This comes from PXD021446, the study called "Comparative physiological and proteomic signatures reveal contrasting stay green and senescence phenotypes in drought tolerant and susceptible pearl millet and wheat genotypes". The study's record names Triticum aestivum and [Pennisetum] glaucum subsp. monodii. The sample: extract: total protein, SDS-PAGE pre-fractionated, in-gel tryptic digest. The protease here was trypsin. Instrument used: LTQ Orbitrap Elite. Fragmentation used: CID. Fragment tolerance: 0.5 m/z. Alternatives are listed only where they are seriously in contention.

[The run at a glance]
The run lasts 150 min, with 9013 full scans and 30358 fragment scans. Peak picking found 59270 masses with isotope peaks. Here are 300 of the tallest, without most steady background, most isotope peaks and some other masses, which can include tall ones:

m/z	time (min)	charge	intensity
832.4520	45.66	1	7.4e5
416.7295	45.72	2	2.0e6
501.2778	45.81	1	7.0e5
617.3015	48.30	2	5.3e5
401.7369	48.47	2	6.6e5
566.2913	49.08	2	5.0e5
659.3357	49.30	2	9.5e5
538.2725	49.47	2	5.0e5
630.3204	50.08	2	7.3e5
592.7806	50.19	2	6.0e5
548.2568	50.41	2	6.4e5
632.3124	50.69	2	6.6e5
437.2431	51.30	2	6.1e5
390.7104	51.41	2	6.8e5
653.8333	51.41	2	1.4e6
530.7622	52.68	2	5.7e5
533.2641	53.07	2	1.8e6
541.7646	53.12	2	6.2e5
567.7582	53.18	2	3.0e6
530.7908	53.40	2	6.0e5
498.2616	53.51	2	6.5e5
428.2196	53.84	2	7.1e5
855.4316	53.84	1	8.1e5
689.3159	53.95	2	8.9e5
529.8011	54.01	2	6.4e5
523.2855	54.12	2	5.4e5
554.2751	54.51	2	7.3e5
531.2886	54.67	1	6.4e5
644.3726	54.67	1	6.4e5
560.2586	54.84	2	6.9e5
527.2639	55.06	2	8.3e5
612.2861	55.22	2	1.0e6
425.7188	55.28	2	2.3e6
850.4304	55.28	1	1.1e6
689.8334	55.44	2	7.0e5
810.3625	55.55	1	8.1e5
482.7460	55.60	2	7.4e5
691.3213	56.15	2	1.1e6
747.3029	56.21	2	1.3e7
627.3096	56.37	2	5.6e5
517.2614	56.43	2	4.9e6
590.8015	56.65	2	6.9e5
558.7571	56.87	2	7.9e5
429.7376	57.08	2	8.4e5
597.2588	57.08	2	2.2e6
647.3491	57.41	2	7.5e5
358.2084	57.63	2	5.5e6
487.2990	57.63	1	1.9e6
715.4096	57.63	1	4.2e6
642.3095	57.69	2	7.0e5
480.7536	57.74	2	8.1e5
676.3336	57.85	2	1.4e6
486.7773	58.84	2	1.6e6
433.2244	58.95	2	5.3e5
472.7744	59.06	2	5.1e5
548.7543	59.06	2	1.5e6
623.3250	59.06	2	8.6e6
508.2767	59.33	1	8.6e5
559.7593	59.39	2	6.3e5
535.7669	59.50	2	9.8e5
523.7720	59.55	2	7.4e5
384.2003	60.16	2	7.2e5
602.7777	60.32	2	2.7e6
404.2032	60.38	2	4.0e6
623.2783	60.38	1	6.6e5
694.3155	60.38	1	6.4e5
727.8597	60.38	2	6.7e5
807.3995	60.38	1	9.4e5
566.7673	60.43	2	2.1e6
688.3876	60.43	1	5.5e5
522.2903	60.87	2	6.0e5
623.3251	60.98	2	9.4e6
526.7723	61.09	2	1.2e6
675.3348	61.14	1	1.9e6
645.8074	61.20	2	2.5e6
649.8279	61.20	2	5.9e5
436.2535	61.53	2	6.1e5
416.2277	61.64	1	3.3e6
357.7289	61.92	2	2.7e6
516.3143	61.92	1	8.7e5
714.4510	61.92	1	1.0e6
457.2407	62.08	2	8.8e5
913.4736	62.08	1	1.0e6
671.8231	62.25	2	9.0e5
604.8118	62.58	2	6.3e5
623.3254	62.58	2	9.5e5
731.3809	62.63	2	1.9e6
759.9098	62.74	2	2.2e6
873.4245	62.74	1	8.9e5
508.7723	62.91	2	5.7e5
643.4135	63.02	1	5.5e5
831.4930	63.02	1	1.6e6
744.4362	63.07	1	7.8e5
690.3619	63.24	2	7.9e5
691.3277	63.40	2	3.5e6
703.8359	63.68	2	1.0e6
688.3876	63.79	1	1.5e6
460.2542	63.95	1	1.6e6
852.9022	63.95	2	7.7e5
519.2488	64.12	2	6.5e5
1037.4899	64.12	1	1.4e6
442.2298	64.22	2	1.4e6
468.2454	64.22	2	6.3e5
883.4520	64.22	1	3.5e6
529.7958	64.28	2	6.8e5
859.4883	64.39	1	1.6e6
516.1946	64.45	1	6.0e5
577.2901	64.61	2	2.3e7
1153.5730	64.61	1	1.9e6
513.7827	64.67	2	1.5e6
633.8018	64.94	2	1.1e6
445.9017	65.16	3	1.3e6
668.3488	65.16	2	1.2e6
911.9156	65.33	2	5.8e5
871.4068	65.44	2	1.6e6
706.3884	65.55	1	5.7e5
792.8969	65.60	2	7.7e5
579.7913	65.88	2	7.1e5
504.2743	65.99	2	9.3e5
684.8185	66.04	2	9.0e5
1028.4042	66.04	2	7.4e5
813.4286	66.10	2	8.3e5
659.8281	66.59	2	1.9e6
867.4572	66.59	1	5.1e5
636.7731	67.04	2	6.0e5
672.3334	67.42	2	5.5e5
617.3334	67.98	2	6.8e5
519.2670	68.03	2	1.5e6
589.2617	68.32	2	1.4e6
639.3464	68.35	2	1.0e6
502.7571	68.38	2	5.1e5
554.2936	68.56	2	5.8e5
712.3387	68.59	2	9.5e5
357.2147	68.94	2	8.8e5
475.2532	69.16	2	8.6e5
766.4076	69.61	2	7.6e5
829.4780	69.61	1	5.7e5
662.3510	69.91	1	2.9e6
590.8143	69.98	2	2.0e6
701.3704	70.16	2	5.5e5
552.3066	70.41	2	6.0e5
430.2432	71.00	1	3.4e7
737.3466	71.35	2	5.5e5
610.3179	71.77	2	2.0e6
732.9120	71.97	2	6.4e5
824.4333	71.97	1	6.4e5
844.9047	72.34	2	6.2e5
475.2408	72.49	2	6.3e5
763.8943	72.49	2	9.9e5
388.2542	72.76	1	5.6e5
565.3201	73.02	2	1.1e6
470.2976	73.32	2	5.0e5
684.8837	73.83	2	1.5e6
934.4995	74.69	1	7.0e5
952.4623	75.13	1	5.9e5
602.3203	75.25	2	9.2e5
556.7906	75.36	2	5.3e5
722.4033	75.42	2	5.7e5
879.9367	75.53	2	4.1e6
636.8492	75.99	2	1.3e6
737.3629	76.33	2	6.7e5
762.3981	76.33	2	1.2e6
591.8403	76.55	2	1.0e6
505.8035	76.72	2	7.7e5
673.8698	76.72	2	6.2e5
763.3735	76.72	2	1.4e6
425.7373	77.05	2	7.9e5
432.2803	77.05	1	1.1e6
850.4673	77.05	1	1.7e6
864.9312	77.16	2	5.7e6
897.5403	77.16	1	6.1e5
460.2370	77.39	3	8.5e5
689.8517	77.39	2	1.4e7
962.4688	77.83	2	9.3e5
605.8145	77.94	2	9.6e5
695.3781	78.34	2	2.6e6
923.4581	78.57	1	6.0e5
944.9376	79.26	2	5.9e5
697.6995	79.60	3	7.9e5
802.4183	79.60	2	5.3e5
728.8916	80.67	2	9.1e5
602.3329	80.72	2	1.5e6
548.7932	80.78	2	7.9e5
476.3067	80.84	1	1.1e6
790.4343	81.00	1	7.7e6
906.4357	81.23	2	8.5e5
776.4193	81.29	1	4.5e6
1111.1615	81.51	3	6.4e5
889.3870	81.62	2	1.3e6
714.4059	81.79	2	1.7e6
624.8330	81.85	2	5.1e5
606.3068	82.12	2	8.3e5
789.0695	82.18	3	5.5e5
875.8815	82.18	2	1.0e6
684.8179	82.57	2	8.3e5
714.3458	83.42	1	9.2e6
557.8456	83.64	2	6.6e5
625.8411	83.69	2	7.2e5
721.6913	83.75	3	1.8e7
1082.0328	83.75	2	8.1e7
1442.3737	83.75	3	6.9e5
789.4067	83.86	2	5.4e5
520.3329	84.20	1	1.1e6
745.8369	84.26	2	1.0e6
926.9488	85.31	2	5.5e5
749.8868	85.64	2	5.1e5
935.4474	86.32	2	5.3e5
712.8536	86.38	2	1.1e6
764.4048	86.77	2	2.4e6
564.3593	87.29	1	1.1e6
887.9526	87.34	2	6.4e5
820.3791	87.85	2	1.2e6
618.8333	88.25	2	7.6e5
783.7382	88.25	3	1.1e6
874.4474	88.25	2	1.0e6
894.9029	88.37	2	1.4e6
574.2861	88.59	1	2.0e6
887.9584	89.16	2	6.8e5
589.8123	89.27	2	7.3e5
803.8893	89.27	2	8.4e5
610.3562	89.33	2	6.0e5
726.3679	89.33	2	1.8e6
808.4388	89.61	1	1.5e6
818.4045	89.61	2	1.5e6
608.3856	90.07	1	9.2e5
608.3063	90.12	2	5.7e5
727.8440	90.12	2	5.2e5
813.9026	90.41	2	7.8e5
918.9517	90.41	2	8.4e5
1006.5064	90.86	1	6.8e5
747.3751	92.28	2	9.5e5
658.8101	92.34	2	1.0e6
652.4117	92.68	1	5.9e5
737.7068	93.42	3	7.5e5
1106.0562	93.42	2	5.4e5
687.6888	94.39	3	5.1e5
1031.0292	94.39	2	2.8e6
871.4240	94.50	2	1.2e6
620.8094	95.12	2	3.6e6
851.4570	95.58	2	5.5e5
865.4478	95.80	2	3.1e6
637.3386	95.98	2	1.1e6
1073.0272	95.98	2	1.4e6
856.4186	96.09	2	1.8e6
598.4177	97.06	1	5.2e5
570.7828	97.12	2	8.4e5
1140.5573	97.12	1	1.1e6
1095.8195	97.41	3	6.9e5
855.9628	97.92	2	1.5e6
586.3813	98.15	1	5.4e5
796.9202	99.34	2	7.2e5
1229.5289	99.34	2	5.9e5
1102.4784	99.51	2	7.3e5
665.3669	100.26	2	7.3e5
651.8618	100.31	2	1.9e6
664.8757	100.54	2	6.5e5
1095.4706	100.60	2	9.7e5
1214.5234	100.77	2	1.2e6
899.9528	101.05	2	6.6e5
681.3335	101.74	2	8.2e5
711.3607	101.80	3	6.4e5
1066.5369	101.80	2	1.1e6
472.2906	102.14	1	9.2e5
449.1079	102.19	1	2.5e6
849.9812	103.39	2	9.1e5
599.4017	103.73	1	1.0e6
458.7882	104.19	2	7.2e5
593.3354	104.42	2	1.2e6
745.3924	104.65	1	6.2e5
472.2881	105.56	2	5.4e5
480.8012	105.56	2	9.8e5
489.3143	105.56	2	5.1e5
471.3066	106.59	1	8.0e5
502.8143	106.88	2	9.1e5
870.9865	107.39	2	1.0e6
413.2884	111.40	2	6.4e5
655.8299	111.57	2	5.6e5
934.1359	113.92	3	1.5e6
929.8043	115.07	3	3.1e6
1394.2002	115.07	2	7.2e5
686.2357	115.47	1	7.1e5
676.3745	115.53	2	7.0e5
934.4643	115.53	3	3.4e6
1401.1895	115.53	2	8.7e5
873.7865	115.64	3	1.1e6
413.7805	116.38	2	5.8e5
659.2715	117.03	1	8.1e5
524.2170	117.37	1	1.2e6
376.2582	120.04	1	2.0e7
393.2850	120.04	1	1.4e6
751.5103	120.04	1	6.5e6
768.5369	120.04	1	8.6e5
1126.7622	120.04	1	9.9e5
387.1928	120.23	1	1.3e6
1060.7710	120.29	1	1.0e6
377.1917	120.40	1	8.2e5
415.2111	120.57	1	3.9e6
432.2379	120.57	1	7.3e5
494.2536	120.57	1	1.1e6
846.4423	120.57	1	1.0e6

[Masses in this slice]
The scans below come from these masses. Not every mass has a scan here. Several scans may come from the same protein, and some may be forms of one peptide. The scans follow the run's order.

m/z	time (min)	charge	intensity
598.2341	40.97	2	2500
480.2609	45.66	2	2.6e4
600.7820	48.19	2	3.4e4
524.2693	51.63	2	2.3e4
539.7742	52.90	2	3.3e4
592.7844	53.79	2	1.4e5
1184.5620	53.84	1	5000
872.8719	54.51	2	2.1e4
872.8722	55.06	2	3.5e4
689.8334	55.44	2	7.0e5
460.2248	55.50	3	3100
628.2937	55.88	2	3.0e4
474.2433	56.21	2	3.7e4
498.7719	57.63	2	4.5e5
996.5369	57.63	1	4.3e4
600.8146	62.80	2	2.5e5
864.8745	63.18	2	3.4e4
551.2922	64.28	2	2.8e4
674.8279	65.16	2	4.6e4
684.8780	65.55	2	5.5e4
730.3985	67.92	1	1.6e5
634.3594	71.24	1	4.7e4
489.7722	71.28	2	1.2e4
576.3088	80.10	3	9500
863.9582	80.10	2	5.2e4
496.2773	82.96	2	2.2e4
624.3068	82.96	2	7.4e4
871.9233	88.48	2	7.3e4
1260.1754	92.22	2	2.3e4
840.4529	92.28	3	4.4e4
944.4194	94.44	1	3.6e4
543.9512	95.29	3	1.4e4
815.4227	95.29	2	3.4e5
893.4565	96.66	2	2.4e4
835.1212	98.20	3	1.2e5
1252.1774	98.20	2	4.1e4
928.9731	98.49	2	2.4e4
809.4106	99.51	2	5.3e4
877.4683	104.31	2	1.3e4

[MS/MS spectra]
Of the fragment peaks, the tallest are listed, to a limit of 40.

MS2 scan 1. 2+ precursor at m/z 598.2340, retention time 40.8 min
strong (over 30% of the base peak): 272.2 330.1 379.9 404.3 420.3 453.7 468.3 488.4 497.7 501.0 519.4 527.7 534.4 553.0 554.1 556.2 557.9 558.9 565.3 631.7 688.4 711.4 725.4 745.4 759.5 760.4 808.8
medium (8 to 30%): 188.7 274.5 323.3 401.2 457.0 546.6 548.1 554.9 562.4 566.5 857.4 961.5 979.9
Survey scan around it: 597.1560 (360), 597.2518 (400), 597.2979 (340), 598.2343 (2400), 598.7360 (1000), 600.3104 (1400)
Assignments: -
Best hit: no confident match

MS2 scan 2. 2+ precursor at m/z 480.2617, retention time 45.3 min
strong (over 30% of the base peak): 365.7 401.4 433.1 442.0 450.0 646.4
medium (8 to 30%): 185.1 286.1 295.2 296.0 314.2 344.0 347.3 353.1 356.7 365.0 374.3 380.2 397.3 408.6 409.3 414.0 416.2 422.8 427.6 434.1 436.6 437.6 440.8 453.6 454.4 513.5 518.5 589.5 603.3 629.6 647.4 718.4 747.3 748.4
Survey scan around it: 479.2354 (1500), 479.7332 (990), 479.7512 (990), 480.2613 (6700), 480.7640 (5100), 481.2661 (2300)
Assignments: {"646.4": "y6", "442.0": "b5", "589.5": "y5", "422.8": "y8 2+", "353.1": "b4-H2O", "747.3": "y7", "374.3": "y7 2+", "296.0": "b3-H2O", "647.4": "y6 M+1", "347.3": "y3", "748.4": "y7 M+1", "314.2": "b3", "185.1": "a2", "286.1": "a3", "295.2": "y5 2+"}
Best hit: DPTGAK[Carbamyl]VTK
ID confidence: 0.85
From: Elongation factor 1-alpha (TEF1, Q03033, Triticum aestivum)

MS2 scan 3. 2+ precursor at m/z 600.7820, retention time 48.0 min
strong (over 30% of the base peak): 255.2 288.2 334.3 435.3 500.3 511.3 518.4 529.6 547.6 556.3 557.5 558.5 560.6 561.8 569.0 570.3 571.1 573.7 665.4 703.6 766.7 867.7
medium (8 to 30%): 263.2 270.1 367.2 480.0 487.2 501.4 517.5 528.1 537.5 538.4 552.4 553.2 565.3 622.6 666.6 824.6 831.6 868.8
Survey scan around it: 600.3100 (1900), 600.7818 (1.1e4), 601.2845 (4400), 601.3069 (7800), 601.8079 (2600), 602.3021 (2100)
Assignments: {"665.4": "y5", "766.7": "y6", "867.7": "y7", "334.3": "b3", "435.3": "b4", "263.2": "b2", "868.8": "y7 M+1", "666.6": "y5 M+1"}
Best hit: M[Oxidation]DATTPK[Carbamyl]YSK
ID confidence: 0.85
Runners-up: M[Oxidation]DATTPKYSK[Carbamyl] - 0.05
Positional isomers that this scan does not fully resolve.
From: Elongation factor 1-alpha (TEF1, Q03033, Triticum aestivum)

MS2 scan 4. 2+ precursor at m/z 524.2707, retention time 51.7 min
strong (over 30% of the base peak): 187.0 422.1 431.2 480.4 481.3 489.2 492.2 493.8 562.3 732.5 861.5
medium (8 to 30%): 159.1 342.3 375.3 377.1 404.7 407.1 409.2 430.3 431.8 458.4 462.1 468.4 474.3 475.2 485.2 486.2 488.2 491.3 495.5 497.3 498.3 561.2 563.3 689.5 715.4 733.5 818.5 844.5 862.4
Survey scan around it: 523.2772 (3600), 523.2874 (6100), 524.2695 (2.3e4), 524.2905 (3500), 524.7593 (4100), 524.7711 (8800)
Assignments: {"861.5": "y7", "732.5": "y6", "562.3": "y4", "431.2": "y7 2+", "187.0": "b2", "862.4": "y7 M+1", "733.5": "y6 M+1", "486.2": "b5", "159.1": "a2", "715.4": "y6-NH3", "563.3": "y4 M+1", "430.3": "y3-NH3"}
Best hit: SVEGIDK[Carbamyl]EK
ID confidence: 0.50
Runners-up: SVEGIDKEK[Carbamyl] - 0.35
Positional isomers that this scan does not fully resolve.
From: Cold induced protein (LOC123077817, W5D5R6, Triticum aestivum)

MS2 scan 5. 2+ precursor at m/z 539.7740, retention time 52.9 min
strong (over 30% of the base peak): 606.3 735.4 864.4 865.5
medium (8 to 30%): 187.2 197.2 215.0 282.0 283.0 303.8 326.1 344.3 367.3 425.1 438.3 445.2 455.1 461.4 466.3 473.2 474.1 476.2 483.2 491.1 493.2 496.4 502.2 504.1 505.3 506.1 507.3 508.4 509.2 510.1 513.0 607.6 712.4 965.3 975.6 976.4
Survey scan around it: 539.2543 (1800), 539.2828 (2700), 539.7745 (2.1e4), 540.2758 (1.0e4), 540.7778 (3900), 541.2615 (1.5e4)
Assignments: {"606.3": "y6", "864.4": "y8", "735.4": "y7", "865.5": "y8 M+1", "215.0": "b2", "473.2": "b4", "483.2": "y9 2+", "367.3": "y3", "344.3": "b3", "326.1": "b3-H2O", "303.8": "y6 2+", "187.2": "a2 or y2-NH3", "965.3": "y9", "438.3": "y4", "712.4": "b7", "455.1": "b4-H2O", "445.2": "a4", "197.2": "b2-H2O"}
Best hit: LTEEPAAYGK
ID confidence: 0.99
From: Pantothenate kinase 2 (LOC123112822, A0A3B6LQX3, Triticum aestivum)

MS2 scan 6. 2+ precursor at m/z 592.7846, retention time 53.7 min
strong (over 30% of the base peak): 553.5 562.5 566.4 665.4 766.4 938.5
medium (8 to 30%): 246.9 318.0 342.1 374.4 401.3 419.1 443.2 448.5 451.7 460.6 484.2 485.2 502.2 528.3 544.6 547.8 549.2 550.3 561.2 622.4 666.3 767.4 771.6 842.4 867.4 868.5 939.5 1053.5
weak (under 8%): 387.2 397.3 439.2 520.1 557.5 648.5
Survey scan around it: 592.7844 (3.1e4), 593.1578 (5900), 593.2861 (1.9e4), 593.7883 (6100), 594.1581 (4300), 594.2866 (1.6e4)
Compared with scan 3, the neutral mass is about 15.99 Da lighter. Recurring here: that scan's y5, y6 and y7. Moved by the same mass: scan 3's b2 to 246.9, b3 to 318.0, b4 to 419.1.
Assignments: {"665.4": "y5", "766.4": "y6", "938.5": "y8", "502.2": "b5-H2O", "867.4": "y7", "550.3": "y4-H2O", "666.3": "y5 M+1", "767.4": "y6 M+1", "318.0": "b3", "419.1": "b4", "246.9": "b2", "401.3": "b4-H2O", "868.5": "y7 M+1", "1053.5": "y9", "939.5": "y8 M+1", "648.5": "y5-NH3", "397.3": "y3", "520.1": "b5"}
Best hit: MDATTPK[Carbamyl]YSK
ID confidence: 0.90
From: Elongation factor 1-alpha (TEF1, Q03033, Triticum aestivum)

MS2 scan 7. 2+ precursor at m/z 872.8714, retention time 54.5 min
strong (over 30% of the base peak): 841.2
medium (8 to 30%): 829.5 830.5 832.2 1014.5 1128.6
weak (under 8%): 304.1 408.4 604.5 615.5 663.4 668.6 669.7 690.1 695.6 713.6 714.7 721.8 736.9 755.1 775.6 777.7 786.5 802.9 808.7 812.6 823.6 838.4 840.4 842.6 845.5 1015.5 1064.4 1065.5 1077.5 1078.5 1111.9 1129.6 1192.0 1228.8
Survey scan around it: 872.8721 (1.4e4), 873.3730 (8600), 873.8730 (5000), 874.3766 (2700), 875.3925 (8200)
Assignments: {"1128.6": "y11", "1014.5": "y10", "668.6": "y6", "1015.5": "y10 M+1", "786.5": "y15 2+", "408.4": "y4", "840.4": "y8", "1129.6": "y11 M+1", "1077.5": "b10"}
Best hit: [Acetyl]-MEGEKNSSGDLM[Oxidation]SSSK
ID confidence: 0.90
From: Cold induced protein (LOC123077817, W5D5R6, Triticum aestivum)

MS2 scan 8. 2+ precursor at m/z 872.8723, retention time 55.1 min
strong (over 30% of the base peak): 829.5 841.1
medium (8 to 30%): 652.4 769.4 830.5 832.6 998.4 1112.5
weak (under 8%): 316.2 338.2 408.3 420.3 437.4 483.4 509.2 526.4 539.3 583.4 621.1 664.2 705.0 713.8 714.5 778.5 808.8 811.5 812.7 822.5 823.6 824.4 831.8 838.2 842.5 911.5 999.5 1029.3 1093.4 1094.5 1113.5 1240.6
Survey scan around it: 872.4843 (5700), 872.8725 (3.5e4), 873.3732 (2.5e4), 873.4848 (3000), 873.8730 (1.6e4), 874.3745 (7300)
Assignments: {"652.4": "y6", "1112.5": "y11", "998.4": "y10", "769.4": "y15-H2O 2+", "408.3": "y4", "1113.5": "y11 M+1", "911.5": "y9", "1093.4": "b10", "999.5": "y10 M+1", "778.5": "y15 2+", "539.3": "y5", "713.8": "y14 2+", "1240.6": "y12"}
Best hit: [Acetyl]-M[Oxidation]EGEKNSSGDLMSSSK
ID confidence: 0.99
From: Cold induced protein (LOC123077817, W5D5R6, Triticum aestivum)

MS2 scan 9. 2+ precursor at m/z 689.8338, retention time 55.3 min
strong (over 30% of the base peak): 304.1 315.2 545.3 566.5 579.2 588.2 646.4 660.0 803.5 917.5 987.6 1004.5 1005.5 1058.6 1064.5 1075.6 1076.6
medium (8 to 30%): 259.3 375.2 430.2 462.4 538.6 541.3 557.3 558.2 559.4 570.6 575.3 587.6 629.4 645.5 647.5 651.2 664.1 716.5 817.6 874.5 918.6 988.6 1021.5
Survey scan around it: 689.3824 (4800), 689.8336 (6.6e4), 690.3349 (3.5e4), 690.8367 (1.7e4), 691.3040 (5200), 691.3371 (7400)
Assignments: {"1004.5": "y9", "1075.6": "y10", "315.2": "y3", "803.5": "y7", "917.5": "y8", "304.1": "b3", "545.3": "y5", "1005.5": "y9 M+1", "1064.5": "b10", "1076.6": "y10 M+1", "430.2": "y4", "558.2": "b6-H2O", "375.2": "b4", "538.6": "y10 2+", "716.5": "y6", "918.6": "y8 M+1", "462.4": "b5"}
Best hit: GFVASNSK[Carbamyl]DDPAK
ID confidence: 0.90
From: Elongation factor 1-alpha (TEF1, Q03033, Triticum aestivum)

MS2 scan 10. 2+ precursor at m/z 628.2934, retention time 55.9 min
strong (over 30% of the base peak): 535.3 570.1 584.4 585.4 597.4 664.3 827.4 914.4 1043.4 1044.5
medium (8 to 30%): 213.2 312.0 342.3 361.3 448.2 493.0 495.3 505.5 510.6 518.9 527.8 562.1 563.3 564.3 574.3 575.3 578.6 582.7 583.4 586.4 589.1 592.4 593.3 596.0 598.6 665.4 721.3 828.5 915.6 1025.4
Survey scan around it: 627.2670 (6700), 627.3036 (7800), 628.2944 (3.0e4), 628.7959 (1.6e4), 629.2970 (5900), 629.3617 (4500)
Assignments: {"1043.4": "y9", "914.4": "y8", "664.3": "y6", "535.3": "y5", "1044.5": "y9 M+1", "827.4": "y7", "213.2": "b2", "574.3": "b5-H2O", "448.2": "y4", "721.3": "b6", "592.4": "b5", "342.3": "b3", "915.6": "y8 M+1", "665.4": "y6 M+1", "361.3": "y3", "828.5": "y7 M+1"}
Best hit: VLESYESSEGR
ID confidence: 0.99
From: Ubiquitin-like 1-activating enzyme E1A (LOC123164518, A0A3B6TMQ2, Triticum aestivum)

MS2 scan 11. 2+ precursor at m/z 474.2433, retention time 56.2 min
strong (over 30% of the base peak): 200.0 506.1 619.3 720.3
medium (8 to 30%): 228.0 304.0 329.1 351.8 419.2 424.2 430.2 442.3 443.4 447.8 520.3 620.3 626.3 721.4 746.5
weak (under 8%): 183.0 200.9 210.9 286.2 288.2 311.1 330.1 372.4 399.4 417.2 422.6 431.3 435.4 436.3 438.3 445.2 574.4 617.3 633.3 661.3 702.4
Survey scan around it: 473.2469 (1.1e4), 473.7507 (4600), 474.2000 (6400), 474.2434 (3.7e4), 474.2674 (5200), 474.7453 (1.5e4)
Assignments: {"720.3": "y6", "619.3": "y5", "506.1": "y4", "200.0": "a3", "228.0": "b3", "721.4": "y6 M+1", "351.8": "y6-H2O 2+", "304.0": "y2", "424.2": "b5-H2O", "626.3": "b7-H2O", "329.1": "b4", "419.2": "y3", "620.3": "y5 M+1", "442.3": "b5", "702.4": "y6-H2O", "286.2": "y2-H2O", "417.2": "y7 2+", "311.1": "b4-H2O"}
Best hit: GGLTLSDER
ID confidence: 0.99
From: Uncharacterized protein (CFC21_078569, A0A9R1HYD0, Triticum aestivum)

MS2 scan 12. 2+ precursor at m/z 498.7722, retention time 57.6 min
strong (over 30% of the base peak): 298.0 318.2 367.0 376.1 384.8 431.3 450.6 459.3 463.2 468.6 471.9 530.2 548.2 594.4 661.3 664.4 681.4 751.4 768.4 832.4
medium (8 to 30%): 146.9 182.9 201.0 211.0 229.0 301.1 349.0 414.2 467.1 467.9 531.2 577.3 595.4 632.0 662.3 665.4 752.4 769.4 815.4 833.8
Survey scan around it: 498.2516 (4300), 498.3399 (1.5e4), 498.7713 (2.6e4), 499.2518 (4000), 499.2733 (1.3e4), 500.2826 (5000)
Assignments: {"384.8": "y6 2+", "431.3": "y3", "594.4": "y4", "768.4": "y6", "661.3": "b6-H2O", "681.4": "y5", "318.2": "y2", "832.4": "b7-H2O", "548.2": "b5-H2O", "577.3": "y4-NH3", "414.2": "y3-NH3", "211.0": "b2-H2O", "769.4": "y6 M+1", "301.1": "y2-NH3", "595.4": "y4 M+1", "662.3": "b6-H2O M+1", "229.0": "b2"}
Best hit: EVSSYLK[Carbamyl]K
ID confidence: 0.90
From: Elongation factor 1-alpha (TEF1, Q03033, Triticum aestivum)

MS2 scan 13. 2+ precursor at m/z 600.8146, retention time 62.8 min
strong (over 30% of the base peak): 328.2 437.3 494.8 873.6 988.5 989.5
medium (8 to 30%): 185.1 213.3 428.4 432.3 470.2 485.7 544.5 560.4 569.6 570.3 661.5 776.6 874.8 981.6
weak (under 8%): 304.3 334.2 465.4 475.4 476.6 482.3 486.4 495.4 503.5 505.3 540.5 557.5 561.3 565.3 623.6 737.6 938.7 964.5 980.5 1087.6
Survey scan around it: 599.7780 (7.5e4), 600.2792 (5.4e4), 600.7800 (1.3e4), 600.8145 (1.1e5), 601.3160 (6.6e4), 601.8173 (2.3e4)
Assignments: {"873.6": "y9", "988.5": "y10", "494.8": "y10 2+", "989.5": "y10 M+1", "437.3": "y9 2+", "328.2": "b3", "874.8": "y9 M+1", "560.4": "y6", "213.3": "b2", "661.5": "y7", "428.4": "y9-H2O 2+", "432.3": "y4", "544.5": "y11 2+", "776.6": "y8", "561.3": "y6 M+1", "540.5": "b5", "503.5": "y5", "1087.6": "y11"}
Best hit: IVDPDTGASLGR
ID confidence: 0.99
From: 4-coumarate--CoA ligase (CFC21_092141, A0A9R1MTT0, Triticum aestivum)

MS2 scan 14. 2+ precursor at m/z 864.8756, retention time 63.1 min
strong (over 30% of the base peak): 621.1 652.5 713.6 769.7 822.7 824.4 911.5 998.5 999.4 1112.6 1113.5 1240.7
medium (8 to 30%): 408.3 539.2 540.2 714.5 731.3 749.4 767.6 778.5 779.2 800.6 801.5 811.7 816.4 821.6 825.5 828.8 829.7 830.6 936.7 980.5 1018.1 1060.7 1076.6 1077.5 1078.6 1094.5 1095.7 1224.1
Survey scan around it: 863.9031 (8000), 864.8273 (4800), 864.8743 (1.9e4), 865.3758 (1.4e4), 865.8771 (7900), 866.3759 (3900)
Compared with scan 7, the neutral mass is about 15.99 Da lighter. Shared peaks include that scan's b10 and y4. Shifted by that mass, divided by the ion's charge: that scan's y6 to 652.5, y8 to 824.4, y10 to 998.5, y11 to 1112.6, y15 2+ to 778.5.
Assignments: {"1112.6": "y11", "998.5": "y10", "652.5": "y6", "621.1": "y12 2+", "911.5": "y9", "1113.5": "y11 M+1", "999.4": "y10 M+1", "1240.7": "y12", "824.4": "y8", "1077.5": "b10", "731.3": "b6", "1094.5": "y11-H2O", "408.3": "y4", "800.6": "b7-H2O", "980.5": "y10-H2O", "1095.7": "y11-H2O M+1", "749.4": "y7-H2O", "539.2": "y5", "825.5": "y8 M+1", "767.6": "y7", "778.5": "y15 2+"}
Best hit: [Acetyl]-MEGEKNSSGDLMSSSK
ID confidence: 0.99
From: Cold induced protein (LOC123077817, W5D5R6, Triticum aestivum)

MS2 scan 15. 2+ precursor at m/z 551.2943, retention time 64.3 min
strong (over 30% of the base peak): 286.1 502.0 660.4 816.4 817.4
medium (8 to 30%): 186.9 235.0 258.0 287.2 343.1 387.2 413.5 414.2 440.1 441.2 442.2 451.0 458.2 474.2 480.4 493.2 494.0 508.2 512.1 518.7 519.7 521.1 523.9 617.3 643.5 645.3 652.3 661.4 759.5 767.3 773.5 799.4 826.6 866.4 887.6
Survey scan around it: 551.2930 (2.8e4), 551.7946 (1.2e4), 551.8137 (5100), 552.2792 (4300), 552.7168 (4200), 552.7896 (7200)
Assignments: {"816.4": "y7", "660.4": "y5", "502.0": "y8 2+", "817.4": "y7 M+1", "286.1": "b2", "343.1": "b3", "442.2": "b4", "258.0": "a2", "799.4": "y7-NH3", "661.4": "y5 M+1", "759.5": "y6", "474.2": "y3"}
Best hit: VWGVDAQK[Carbamyl]R
ID confidence: 0.90
From: Ubiquitin-like 1-activating enzyme E1A (LOC123164518, A0A3B6TMQ2, Triticum aestivum)

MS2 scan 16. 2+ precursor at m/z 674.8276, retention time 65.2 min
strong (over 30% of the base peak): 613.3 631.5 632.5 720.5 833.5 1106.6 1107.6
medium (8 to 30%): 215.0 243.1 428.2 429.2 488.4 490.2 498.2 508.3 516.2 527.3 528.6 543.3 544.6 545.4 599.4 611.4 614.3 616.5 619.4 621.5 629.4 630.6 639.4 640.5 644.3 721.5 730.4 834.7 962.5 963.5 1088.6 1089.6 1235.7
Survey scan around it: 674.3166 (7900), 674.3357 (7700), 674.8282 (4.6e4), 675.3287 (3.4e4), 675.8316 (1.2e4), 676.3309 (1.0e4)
Assignments: {"1106.6": "y10", "720.5": "y6", "1107.6": "y10 M+1", "833.5": "y7", "488.4": "a5", "721.5": "y6 M+1", "962.5": "y8", "619.4": "y5", "834.7": "y7 M+1", "629.4": "b6", "243.1": "b2", "1089.6": "b10 or y10-NH3", "1235.7": "y11", "490.2": "y4", "516.2": "b5", "498.2": "b5-H2O", "1088.6": "y10-H2O", "611.4": "b6-H2O", "730.4": "b7", "963.5": "y8 M+1"}
Best hit: IEGSEITEDDIK
ID confidence: 0.99
From: 4-coumarate--CoA ligase (CFC21_092141, A0A9R1MTT0, Triticum aestivum)

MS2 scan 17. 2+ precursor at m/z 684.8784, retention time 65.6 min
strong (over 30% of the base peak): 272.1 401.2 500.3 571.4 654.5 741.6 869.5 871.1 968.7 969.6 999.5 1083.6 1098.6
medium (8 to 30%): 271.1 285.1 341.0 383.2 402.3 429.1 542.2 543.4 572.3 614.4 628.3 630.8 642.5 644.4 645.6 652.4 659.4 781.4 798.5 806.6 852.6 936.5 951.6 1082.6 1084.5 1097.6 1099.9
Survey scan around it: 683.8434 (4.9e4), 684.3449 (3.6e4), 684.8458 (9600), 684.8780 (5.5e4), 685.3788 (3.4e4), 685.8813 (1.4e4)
Assignments: {"571.4": "y5", "968.7": "b9", "401.2": "y3", "272.1": "y2", "1098.6": "y10", "969.6": "b9 M+1", "999.5": "y9", "741.6": "y7", "500.3": "y4", "869.5": "b8", "852.6": "b8-NH3 or y8-H2O", "951.6": "b9-NH3", "652.4": "y6-H2O", "628.3": "b5", "402.3": "y3 M+1", "572.3": "y5 M+1", "798.5": "b7", "781.4": "b7-NH3", "1097.6": "b10", "383.2": "y3-H2O", "271.1": "b2"}
Best hit: K[Carbamyl]VVEEAVAVEPR
ID confidence: 0.90
From: Peroxidase (LOC123081928, A0A3B6HTJ8, Triticum aestivum)

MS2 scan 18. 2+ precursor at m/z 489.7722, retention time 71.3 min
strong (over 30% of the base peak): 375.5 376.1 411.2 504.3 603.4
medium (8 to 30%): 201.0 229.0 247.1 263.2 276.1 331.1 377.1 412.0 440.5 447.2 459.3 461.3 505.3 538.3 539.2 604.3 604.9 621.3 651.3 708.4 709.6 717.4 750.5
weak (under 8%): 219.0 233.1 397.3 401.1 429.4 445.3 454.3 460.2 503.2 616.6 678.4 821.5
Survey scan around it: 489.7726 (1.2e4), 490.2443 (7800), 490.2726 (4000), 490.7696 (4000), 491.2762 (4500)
Assignments: {"504.3": "y4", "376.1": "b3", "603.4": "y5", "375.5": "y6 2+", "750.5": "y6", "229.0": "b2", "505.3": "y4 M+1", "447.2": "y3", "201.0": "a2", "604.3": "y5 M+1", "377.1": "b3 M+1", "276.1": "y2", "429.4": "y3-H2O"}
Best hit: DLFVGK[Carbamyl]TR
ID confidence: 0.90
From: FAD/NAD(P)-binding domain-containing protein (CFC21_091837, A0A9R1MTH7, Triticum aestivum)

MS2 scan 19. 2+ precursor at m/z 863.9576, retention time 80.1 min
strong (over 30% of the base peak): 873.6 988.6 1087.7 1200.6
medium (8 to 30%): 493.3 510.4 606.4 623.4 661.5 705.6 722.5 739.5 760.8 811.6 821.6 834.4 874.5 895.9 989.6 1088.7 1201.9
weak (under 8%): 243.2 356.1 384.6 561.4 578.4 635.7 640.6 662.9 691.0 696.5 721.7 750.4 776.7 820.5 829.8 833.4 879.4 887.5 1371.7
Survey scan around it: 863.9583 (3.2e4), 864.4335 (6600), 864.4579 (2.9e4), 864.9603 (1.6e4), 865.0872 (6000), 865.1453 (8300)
Against scan 13, this peptide measures about 526.29 Da heavier. Shared peaks include that scan's y7, y8, y9, y10 and y11. Shifted by that mass: scan 13's b2 to 739.5 (b7 here).
Assignments: {"873.6": "y9", "988.6": "y10", "1087.7": "y11", "1200.6": "y12", "874.5": "y9 M+1", "989.6": "y10 M+1", "661.5": "y7", "623.4": "b6-NH3", "1088.7": "y11 M+1", "722.5": "b7-NH3", "510.4": "b5-NH3", "739.5": "b7", "640.6": "b6", "1371.7": "y13", "721.7": "b7-H2O", "356.1": "b4", "776.7": "y8", "243.2": "b3"}
Best hit: NAGLK[Carbamyl]IVDPDTGASLGR
ID confidence: 0.90
From: 4-coumarate--CoA ligase (CFC21_092141, A0A9R1MTT0, Triticum aestivum)

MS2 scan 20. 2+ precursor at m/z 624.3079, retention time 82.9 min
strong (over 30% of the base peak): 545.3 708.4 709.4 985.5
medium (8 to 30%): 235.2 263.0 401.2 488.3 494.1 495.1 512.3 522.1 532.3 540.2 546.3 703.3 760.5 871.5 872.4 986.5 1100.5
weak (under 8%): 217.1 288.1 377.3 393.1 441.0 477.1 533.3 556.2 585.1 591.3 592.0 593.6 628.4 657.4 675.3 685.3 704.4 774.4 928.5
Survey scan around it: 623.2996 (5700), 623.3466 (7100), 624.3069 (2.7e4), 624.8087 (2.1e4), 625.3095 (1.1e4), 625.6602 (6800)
Assignments: {"708.4": "y6", "545.3": "y5", "985.5": "y9", "709.4": "y6 M+1", "986.5": "y9 M+1", "871.5": "y7", "546.3": "y5 M+1", "401.2": "y3", "540.2": "b5", "488.3": "y4", "522.1": "b5-H2O", "872.4": "y7 M+1", "263.0": "b2", "235.2": "a2", "703.3": "b6", "1100.5": "y10", "685.3": "b6-H2O", "928.5": "y8", "288.1": "y2", "377.3": "b4", "675.3": "a6"}
Best hit: FDGGYYGSLLR
ID confidence: 0.99
From: Peroxidase (LOC123081928, A0A3B6HTJ8, Triticum aestivum)

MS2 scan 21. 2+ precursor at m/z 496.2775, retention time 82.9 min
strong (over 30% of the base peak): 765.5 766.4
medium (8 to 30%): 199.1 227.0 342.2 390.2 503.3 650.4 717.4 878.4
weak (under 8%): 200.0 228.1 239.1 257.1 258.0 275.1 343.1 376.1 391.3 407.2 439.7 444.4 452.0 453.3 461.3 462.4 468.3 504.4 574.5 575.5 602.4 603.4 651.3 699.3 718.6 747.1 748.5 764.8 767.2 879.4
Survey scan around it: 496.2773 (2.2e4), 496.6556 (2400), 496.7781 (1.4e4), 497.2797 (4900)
Assignments: {"765.5": "y6", "766.4": "y6 M+1", "199.1": "a2", "227.0": "b2", "650.4": "y5", "390.2": "y3", "342.2": "b3", "878.4": "y7", "503.3": "y4", "717.4": "b6", "275.1": "y2", "258.0": "y2-NH3", "461.3": "a4", "602.4": "b5", "651.3": "y5 M+1", "257.1": "y2-H2O", "748.5": "y6-NH3", "439.7": "y7 2+", "879.4": "y7 M+1", "603.4": "b5 M+1", "391.3": "y3 M+1", "504.4": "y4 M+1"}
Best hit: LLDFIDQK
ID confidence: 0.99
From: FAD/NAD(P)-binding domain-containing protein (CFC21_091837, A0A9R1MTH7, Triticum aestivum)

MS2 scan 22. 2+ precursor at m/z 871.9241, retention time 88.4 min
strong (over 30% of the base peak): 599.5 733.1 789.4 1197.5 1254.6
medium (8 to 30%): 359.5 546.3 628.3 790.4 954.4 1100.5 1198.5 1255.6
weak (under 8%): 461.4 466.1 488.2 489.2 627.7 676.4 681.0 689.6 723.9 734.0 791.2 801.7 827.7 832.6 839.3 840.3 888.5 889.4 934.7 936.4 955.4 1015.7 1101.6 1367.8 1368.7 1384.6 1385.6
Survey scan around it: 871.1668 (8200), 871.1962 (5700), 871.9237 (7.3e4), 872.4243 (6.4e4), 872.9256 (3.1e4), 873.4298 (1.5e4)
Assignments: {"733.1": "y14 2+", "789.4": "y7", "599.5": "y11 2+", "1254.6": "y12", "1197.5": "y11", "1198.5": "y11 M+1", "954.4": "b9", "546.3": "b5", "628.3": "y12 2+", "1100.5": "y10", "888.5": "y8", "955.4": "b9 M+1", "488.2": "y4", "1101.6": "y10 M+1", "489.2": "b4", "1384.6": "b13", "889.4": "y8 M+1", "723.9": "y14-H2O 2+", "1385.6": "b13 M+1", "936.4": "b9-H2O"}
Best hit: YDPIGPPDVPGFEPSR
ID confidence: 0.99
From: PI31 proteasome regulator N-terminal domain-containing protein (LOC123142378, A0A3B6PG46, Triticum aestivum)

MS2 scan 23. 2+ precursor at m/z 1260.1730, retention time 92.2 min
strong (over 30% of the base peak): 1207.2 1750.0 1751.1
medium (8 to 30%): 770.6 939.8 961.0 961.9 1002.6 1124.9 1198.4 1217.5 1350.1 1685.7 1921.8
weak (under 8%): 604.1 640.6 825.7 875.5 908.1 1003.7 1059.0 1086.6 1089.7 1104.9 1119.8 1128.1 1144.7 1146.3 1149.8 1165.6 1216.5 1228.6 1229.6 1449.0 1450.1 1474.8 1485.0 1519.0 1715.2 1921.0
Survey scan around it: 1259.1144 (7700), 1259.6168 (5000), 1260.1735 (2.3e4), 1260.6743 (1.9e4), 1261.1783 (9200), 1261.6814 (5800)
Assignments: {"1750.0": "y17", "1751.1": "y17 M+1", "1002.6": "y10", "961.0": "y18 2+", "1921.8": "y18 M+1", "1350.1": "y13", "770.6": "b7", "1921.0": "y18", "875.5": "y17 2+", "1003.7": "y10 M+1", "1146.3": "y22 2+", "1449.0": "y14", "1086.6": "y21-H2O 2+", "1149.8": "y11"}
Best hit: VETGVIK[Carbamyl]PGM[Oxidation]VVTFGPTGLTTEVK
ID confidence: 0.30
Runners-up: [Carbamyl]-VETGVIKPGM[Oxidation]VVTFGPTGLTTEVK - 0.05
Positional isomers that this scan does not fully resolve.
From: Elongation factor 1-alpha (TEF1, Q03033, Triticum aestivum), if the peptide is right

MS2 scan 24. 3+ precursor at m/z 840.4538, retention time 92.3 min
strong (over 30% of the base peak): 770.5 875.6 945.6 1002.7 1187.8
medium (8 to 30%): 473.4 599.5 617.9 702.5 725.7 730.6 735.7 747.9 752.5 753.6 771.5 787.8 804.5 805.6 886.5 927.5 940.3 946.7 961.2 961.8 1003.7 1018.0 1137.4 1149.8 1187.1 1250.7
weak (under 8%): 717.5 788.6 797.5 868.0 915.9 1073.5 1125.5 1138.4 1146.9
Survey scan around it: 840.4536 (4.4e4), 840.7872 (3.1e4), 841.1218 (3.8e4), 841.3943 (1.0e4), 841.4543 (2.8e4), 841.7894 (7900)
Assignments: {"875.6": "y17 2+", "945.6": "y9", "1002.7": "y10", "770.5": "b7", "473.4": "y9 2+", "1187.1": "b23 2+", "961.2": "y18 2+", "1018.0": "y19 2+", "771.5": "b7 M+1", "752.5": "b7-H2O", "1250.7": "y12", "946.7": "y9 M+1", "1149.8": "y11", "1003.7": "y10 M+1", "599.5": "b6", "787.8": "b15 2+", "915.9": "b18 2+", "1073.5": "b21 2+"}
Best hit: VETGVIK[Carbamyl]PGM[Oxidation]VVTFGPTGLTTEVK
ID confidence: 0.85
From: Elongation factor 1-alpha (TEF1, Q03033, Triticum aestivum)

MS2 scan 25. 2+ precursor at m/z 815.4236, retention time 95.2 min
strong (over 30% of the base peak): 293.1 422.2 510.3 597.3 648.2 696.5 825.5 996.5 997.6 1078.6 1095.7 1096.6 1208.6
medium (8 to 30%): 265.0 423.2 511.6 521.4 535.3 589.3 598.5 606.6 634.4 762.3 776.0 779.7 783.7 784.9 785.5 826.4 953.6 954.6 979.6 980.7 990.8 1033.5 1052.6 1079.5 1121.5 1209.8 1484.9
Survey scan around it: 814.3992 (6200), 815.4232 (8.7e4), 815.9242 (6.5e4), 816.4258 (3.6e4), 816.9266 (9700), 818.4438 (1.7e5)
Assignments: {"597.3": "y5", "996.5": "y8", "825.5": "y7", "1095.7": "y9", "696.5": "y6", "422.2": "b3", "510.3": "y4", "997.6": "y8 M+1", "1078.6": "y9-NH3", "1208.6": "y10", "293.1": "b2", "1096.6": "y9 M+1", "979.6": "y8-NH3", "535.3": "b4", "634.4": "b5", "826.4": "y7 M+1", "980.7": "y8-NH3 M+1", "1079.5": "y9-NH3 M+1", "1033.5": "b8", "1209.8": "y10 M+1"}
Best hit: YEEIVK[Carbamyl]EVSSYLK
ID confidence: 0.90
From: Elongation factor 1-alpha (TEF1, Q03033, Triticum aestivum)

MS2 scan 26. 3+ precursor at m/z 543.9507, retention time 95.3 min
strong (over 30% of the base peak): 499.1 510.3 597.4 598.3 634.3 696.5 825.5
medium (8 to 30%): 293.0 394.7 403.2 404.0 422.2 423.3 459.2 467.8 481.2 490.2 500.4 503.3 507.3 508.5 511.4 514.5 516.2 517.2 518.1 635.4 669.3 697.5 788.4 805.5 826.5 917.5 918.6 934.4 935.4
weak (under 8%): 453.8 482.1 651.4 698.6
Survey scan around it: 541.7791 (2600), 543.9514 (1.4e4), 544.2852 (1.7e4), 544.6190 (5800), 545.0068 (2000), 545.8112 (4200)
The same neutral mass as scan 25, at another charge and at about the same time. The peaks in common include that scan's b2, b3, b5, y4, y5, y6 and y7.
Assignments: {"597.4": "y5", "634.3": "b5", "510.3": "y4", "825.5": "y7", "696.5": "y6", "598.3": "y5 M+1", "499.1": "y8 2+", "934.4": "b7", "403.2": "b6 2+", "467.8": "b7 2+", "826.5": "y7 M+1", "805.5": "b6", "422.2": "b3", "917.5": "b7-NH3", "635.4": "b5 M+1", "697.5": "y6 M+1", "935.4": "b7 M+1", "293.0": "b2", "517.2": "b4-H2O or b8 2+", "423.3": "y3", "508.5": "b8-H2O 2+", "507.3": "a4", "918.6": "b7-NH3 M+1", "669.3": "y11 2+", "511.4": "y4 M+1"}
Best hit: YEEIVK[Carbamyl]EVSSYLK
ID confidence: 0.90
From: Elongation factor 1-alpha (TEF1, Q03033, Triticum aestivum)

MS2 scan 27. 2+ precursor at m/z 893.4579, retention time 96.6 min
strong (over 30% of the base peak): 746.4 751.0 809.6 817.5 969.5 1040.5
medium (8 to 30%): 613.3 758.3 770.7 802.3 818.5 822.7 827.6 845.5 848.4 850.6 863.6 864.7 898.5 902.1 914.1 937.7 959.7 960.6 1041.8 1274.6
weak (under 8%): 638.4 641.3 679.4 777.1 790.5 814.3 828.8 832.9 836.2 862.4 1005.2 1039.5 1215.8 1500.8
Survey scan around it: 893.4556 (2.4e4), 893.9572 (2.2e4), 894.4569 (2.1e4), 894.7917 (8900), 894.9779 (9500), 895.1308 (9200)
Assignments: {"746.4": "y6", "1040.5": "b11", "817.5": "y7", "969.5": "b10", "751.0": "y14 2+", "959.7": "y9", "898.5": "b9", "613.3": "a6", "1274.6": "y12", "960.6": "y9 M+1", "818.5": "y7 M+1", "1500.8": "y14", "641.3": "b6"}
Best hit: [Acetyl]-GSVPEESVAAAPEVVFR
ID confidence: 0.90
From: a variant or close relative of 4-coumarate--CoA ligase (CFC21_092141, A0A9R1MTT0, Triticum aestivum)

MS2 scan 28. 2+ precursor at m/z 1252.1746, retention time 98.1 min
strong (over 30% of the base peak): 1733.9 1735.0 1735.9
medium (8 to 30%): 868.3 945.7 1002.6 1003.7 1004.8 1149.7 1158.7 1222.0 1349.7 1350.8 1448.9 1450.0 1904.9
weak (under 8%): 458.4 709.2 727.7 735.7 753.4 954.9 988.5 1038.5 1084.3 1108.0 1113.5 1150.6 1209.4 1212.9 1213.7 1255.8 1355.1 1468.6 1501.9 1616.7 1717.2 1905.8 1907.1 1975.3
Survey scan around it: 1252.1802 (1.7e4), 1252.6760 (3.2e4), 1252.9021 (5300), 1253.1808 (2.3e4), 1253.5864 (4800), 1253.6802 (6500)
Assignments: {"1735.0": "y17 M+1", "1733.9": "y17", "1002.6": "y10", "1349.7": "y13", "1003.7": "y10 M+1", "1448.9": "y14", "1904.9": "y18", "1350.8": "y13 M+1", "945.7": "y9", "1149.7": "y11", "1501.9": "b14", "753.4": "b7-NH3", "1150.6": "y11 M+1", "1905.8": "y18 M+1", "1038.5": "b10-NH3"}
Best hit: VETGVIK[Carbamyl]PGMVVTFGPTGLTTEVK
ID confidence: 0.20
Runners-up: [Carbamyl]-VETGVIKPGMVVTFGPTGLTTEVK - 0.15
Positional isomers that this scan does not fully resolve.
From: Elongation factor 1-alpha (TEF1, Q03033, Triticum aestivum), if the peptide is right

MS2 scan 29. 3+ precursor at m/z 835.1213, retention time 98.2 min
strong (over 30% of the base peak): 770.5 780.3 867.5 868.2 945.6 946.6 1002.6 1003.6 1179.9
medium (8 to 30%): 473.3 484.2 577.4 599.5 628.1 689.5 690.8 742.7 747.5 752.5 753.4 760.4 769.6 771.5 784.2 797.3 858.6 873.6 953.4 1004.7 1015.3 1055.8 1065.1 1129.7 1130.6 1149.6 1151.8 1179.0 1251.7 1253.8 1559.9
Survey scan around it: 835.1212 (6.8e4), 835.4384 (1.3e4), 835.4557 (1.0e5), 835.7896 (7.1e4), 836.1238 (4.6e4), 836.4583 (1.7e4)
Relative to scan 24, this peptide measures about 16.00 Da lighter. Recurring here: scan 24's b6, b7, y9, y9 2+, y10 and y11. Moved by the same mass, divided by the ion's charge: that scan's b15 2+ to 780.3, b21 2+ to 1065.1, y18 2+ to 953.4.
Assignments: {"945.6": "y9", "867.5": "b8 or y17 2+", "1002.6": "y10", "946.6": "y9 M+1", "770.5": "b7", "780.3": "b15 2+", "1003.6": "y10 M+1", "742.7": "b14-H2O 2+", "953.4": "y18 2+", "1149.6": "y11", "771.5": "b7 M+1", "473.3": "y9 2+", "747.5": "y7", "577.4": "y5", "1065.1": "b21 2+", "752.5": "b7-H2O", "858.6": "y17-H2O 2+", "599.5": "b6", "1253.8": "b12"}
Best hit: VETGVIK[Carbamyl]PGMVVTFGPTGLTTEVK
ID confidence: 0.90
From: Elongation factor 1-alpha (TEF1, Q03033, Triticum aestivum)

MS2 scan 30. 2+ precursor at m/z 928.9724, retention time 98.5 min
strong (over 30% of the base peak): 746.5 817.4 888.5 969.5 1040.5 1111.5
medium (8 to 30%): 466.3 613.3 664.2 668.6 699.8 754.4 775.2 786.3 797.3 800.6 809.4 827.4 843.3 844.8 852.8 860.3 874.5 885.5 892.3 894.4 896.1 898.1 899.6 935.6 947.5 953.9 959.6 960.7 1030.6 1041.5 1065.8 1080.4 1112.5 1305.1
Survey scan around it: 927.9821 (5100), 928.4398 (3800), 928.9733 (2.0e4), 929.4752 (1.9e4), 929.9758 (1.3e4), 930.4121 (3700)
Assignments: {"746.5": "y6", "817.4": "y7", "1111.5": "b12", "1040.5": "b11", "969.5": "b10", "888.5": "y8", "959.6": "y9", "809.4": "b8-H2O", "1041.5": "b11 M+1", "1030.6": "y10", "1112.5": "b12 M+1", "960.7": "y9 M+1", "786.3": "y15 2+", "827.4": "b8", "613.3": "a6"}
Best hit: [Acetyl]-GSVPEESVAAAAPEVVFR
ID confidence: 0.90
From: 4-coumarate--CoA ligase (CFC21_092141, A0A9R1MTT0, Triticum aestivum)

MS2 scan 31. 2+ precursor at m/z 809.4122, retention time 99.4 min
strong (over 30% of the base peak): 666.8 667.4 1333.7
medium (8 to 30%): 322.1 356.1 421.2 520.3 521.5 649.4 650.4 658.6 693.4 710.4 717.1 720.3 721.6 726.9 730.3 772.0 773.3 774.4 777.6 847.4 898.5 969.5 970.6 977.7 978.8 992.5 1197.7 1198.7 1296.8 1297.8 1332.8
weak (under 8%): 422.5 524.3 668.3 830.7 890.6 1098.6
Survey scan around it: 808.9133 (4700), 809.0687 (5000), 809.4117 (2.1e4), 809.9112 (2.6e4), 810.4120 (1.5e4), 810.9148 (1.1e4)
Assignments: {"666.8": "y12 2+", "1332.8": "y12", "649.4": "y5", "520.3": "y4", "720.3": "y6", "969.5": "b10", "1296.8": "b13", "1197.7": "b12", "898.5": "b9", "322.1": "y2", "1198.7": "b12 M+1", "650.4": "y5 M+1", "421.2": "y3", "710.4": "b7-H2O", "977.7": "y9", "970.6": "b10 M+1", "890.6": "y8", "1098.6": "b11"}
Best hit: [Acetyl]-GSVPEESVAAEVVFR
ID confidence: 0.99
From: a variant or close relative of 4-coumarate--CoA ligase (CFC21_092141, A0A9R1MTT0, Triticum aestivum)

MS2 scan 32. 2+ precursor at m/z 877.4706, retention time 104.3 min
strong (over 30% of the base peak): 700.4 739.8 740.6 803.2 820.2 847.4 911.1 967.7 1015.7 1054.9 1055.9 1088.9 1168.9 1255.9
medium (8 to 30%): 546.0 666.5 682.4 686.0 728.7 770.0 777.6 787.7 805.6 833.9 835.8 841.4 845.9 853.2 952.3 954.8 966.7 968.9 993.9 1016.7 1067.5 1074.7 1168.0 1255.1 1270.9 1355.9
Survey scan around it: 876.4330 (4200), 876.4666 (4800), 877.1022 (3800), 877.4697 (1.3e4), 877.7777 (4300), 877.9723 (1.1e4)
Assignments: {"1054.9": "y10", "739.8": "y7", "967.7": "y9", "820.2": "y16 2+", "1055.9": "y10 M+1", "740.6": "y7 M+1", "700.4": "b7", "1015.7": "b10", "682.4": "b7-H2O", "968.9": "y9 M+1", "1255.1": "y12", "1168.0": "y11", "1355.9": "y13", "787.7": "b8", "835.8": "y8-NH3"}
Best hit: DPGETSLSDLPAVLALR
ID confidence: 0.90
From: Ubiquitin-like 1-activating enzyme E1A (LOC123164518, A0A3B6TMQ2, Triticum aestivum)

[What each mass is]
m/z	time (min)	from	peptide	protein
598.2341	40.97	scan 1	unassigned	-
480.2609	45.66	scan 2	DPTGAK[Carbamyl]VTK	TEF1
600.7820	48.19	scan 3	M[Oxidation]DATTPK[Carbamyl]YSK (site uncertain)	TEF1
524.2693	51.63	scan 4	SVEGIDK[Carbamyl]EK (site uncertain)	Cold induced protein (W5D5R6)
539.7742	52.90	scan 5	LTEEPAAYGK	Pantothenate kinase 2 (A0A3B6LQX3)
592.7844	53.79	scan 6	MDATTPK[Carbamyl]YSK	TEF1
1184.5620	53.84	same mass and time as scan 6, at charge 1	MDATTPK[Carbamyl]YSK	TEF1
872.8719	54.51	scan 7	[Acetyl]-MEGEKNSSGDLM[Oxidation]SSSK	Cold induced protein (W5D5R6)
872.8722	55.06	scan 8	[Acetyl]-M[Oxidation]EGEKNSSGDLMSSSK	Cold induced protein (W5D5R6)
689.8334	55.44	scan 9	GFVASNSK[Carbamyl]DDPAK	TEF1
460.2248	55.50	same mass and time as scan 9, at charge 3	GFVASNSK[Carbamyl]DDPAK	TEF1
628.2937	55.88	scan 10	VLESYESSEGR	Ubiquitin-like 1-activating enzyme E1A (A0A3B6TMQ2)
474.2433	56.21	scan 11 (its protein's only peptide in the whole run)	GGLTLSDER	Uncharacterized protein (A0A9R1HYD0) (rests on one peptide)
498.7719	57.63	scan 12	EVSSYLK[Carbamyl]K	TEF1
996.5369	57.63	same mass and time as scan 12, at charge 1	EVSSYLK[Carbamyl]K	TEF1
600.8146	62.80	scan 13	IVDPDTGASLGR	4-coumarate--CoA ligase (A0A9R1MTT0)
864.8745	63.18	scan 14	[Acetyl]-MEGEKNSSGDLMSSSK	Cold induced protein (W5D5R6)
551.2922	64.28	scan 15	VWGVDAQK[Carbamyl]R	Ubiquitin-like 1-activating enzyme E1A (A0A3B6TMQ2)
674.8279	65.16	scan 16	IEGSEITEDDIK	4-coumarate--CoA ligase (A0A9R1MTT0)
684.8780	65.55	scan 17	K[Carbamyl]VVEEAVAVEPR	Peroxidase (A0A3B6HTJ8)
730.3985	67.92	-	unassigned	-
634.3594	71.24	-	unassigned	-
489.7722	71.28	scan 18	DLFVGK[Carbamyl]TR	FAD/NAD(P)-binding domain-containing protein (A0A9R1MTH7)
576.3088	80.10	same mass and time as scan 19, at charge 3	NAGLK[Carbamyl]IVDPDTGASLGR	4-coumarate--CoA ligase (A0A9R1MTT0)
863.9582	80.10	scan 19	NAGLK[Carbamyl]IVDPDTGASLGR	4-coumarate--CoA ligase (A0A9R1MTT0)
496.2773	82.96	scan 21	LLDFIDQK	FAD/NAD(P)-binding domain-containing protein (A0A9R1MTH7)
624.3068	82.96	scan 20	FDGGYYGSLLR	Peroxidase (A0A3B6HTJ8)
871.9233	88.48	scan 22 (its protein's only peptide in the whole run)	YDPIGPPDVPGFEPSR	PI31 proteasome regulator N-terminal domain-containing protein (A0A3B6PG46) (rests on one peptide)
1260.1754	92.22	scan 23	VETGVIK[Carbamyl]PGM[Oxidation]VVTFGPTGLTTEVK (only a guess)	TEF1, if the peptide is right
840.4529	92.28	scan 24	VETGVIK[Carbamyl]PGM[Oxidation]VVTFGPTGLTTEVK	TEF1
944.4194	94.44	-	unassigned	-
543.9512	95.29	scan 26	YEEIVK[Carbamyl]EVSSYLK	TEF1
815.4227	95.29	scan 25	YEEIVK[Carbamyl]EVSSYLK	TEF1
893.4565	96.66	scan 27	[Acetyl]-GSVPEESVAAAPEVVFR	a variant or close relative of 4-coumarate--CoA ligase (A0A9R1MTT0)
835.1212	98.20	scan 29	VETGVIK[Carbamyl]PGMVVTFGPTGLTTEVK	TEF1
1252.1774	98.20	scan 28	VETGVIK[Carbamyl]PGMVVTFGPTGLTTEVK (only a guess)	TEF1, if the peptide is right
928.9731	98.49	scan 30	[Acetyl]-GSVPEESVAAAAPEVVFR	4-coumarate--CoA ligase (A0A9R1MTT0)
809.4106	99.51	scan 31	[Acetyl]-GSVPEESVAAEVVFR	a variant or close relative of 4-coumarate--CoA ligase (A0A9R1MTT0)
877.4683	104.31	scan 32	DPGETSLSDLPAVLALR	Ubiquitin-like 1-activating enzyme E1A (A0A3B6TMQ2)

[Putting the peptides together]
- Scans 2, 3, 6, 9, 12, 24, 25, 26 and 29: 6 peptides of Elongation factor 1-alpha (TEF1, Q03033, Triticum aestivum). These scans cover residues 155-164, 167-180, 255-278, 311-323 and 433-441 of its 447 residues. Scans 23 and 28 may belong here too.
- Scans 4, 7, 8 and 14: 2 peptides of Cold induced protein (LOC123077817, W5D5R6, Triticum aestivum). These scans cover residues 1-16 and 30-38 of its 158 residues.
- Scans 10, 15 and 32: 3 peptides of Ubiquitin-like 1-activating enzyme E1A (LOC123164518, A0A3B6TMQ2, Triticum aestivum). These scans cover residues 28-36 and 225-252 of its 332 residues.
- Scans 13, 16, 19, 27, 30 and 31: 6 peptides of 4-coumarate--CoA ligase (CFC21_092141, A0A9R1MTT0, Triticum aestivum) or of its close relatives.
- Scans 17 and 20: 2 peptides of Peroxidase (LOC123081928, A0A3B6HTJ8, Triticum aestivum). These scans cover residues 48-59 and 250-260 of its 327 residues.
- Scans 18 and 21: 2 peptides of FAD/NAD(P)-binding domain-containing protein (CFC21_091837, A0A9R1MTH7, Triticum aestivum). These scans cover residues 166-173 and 343-350 of its 357 residues.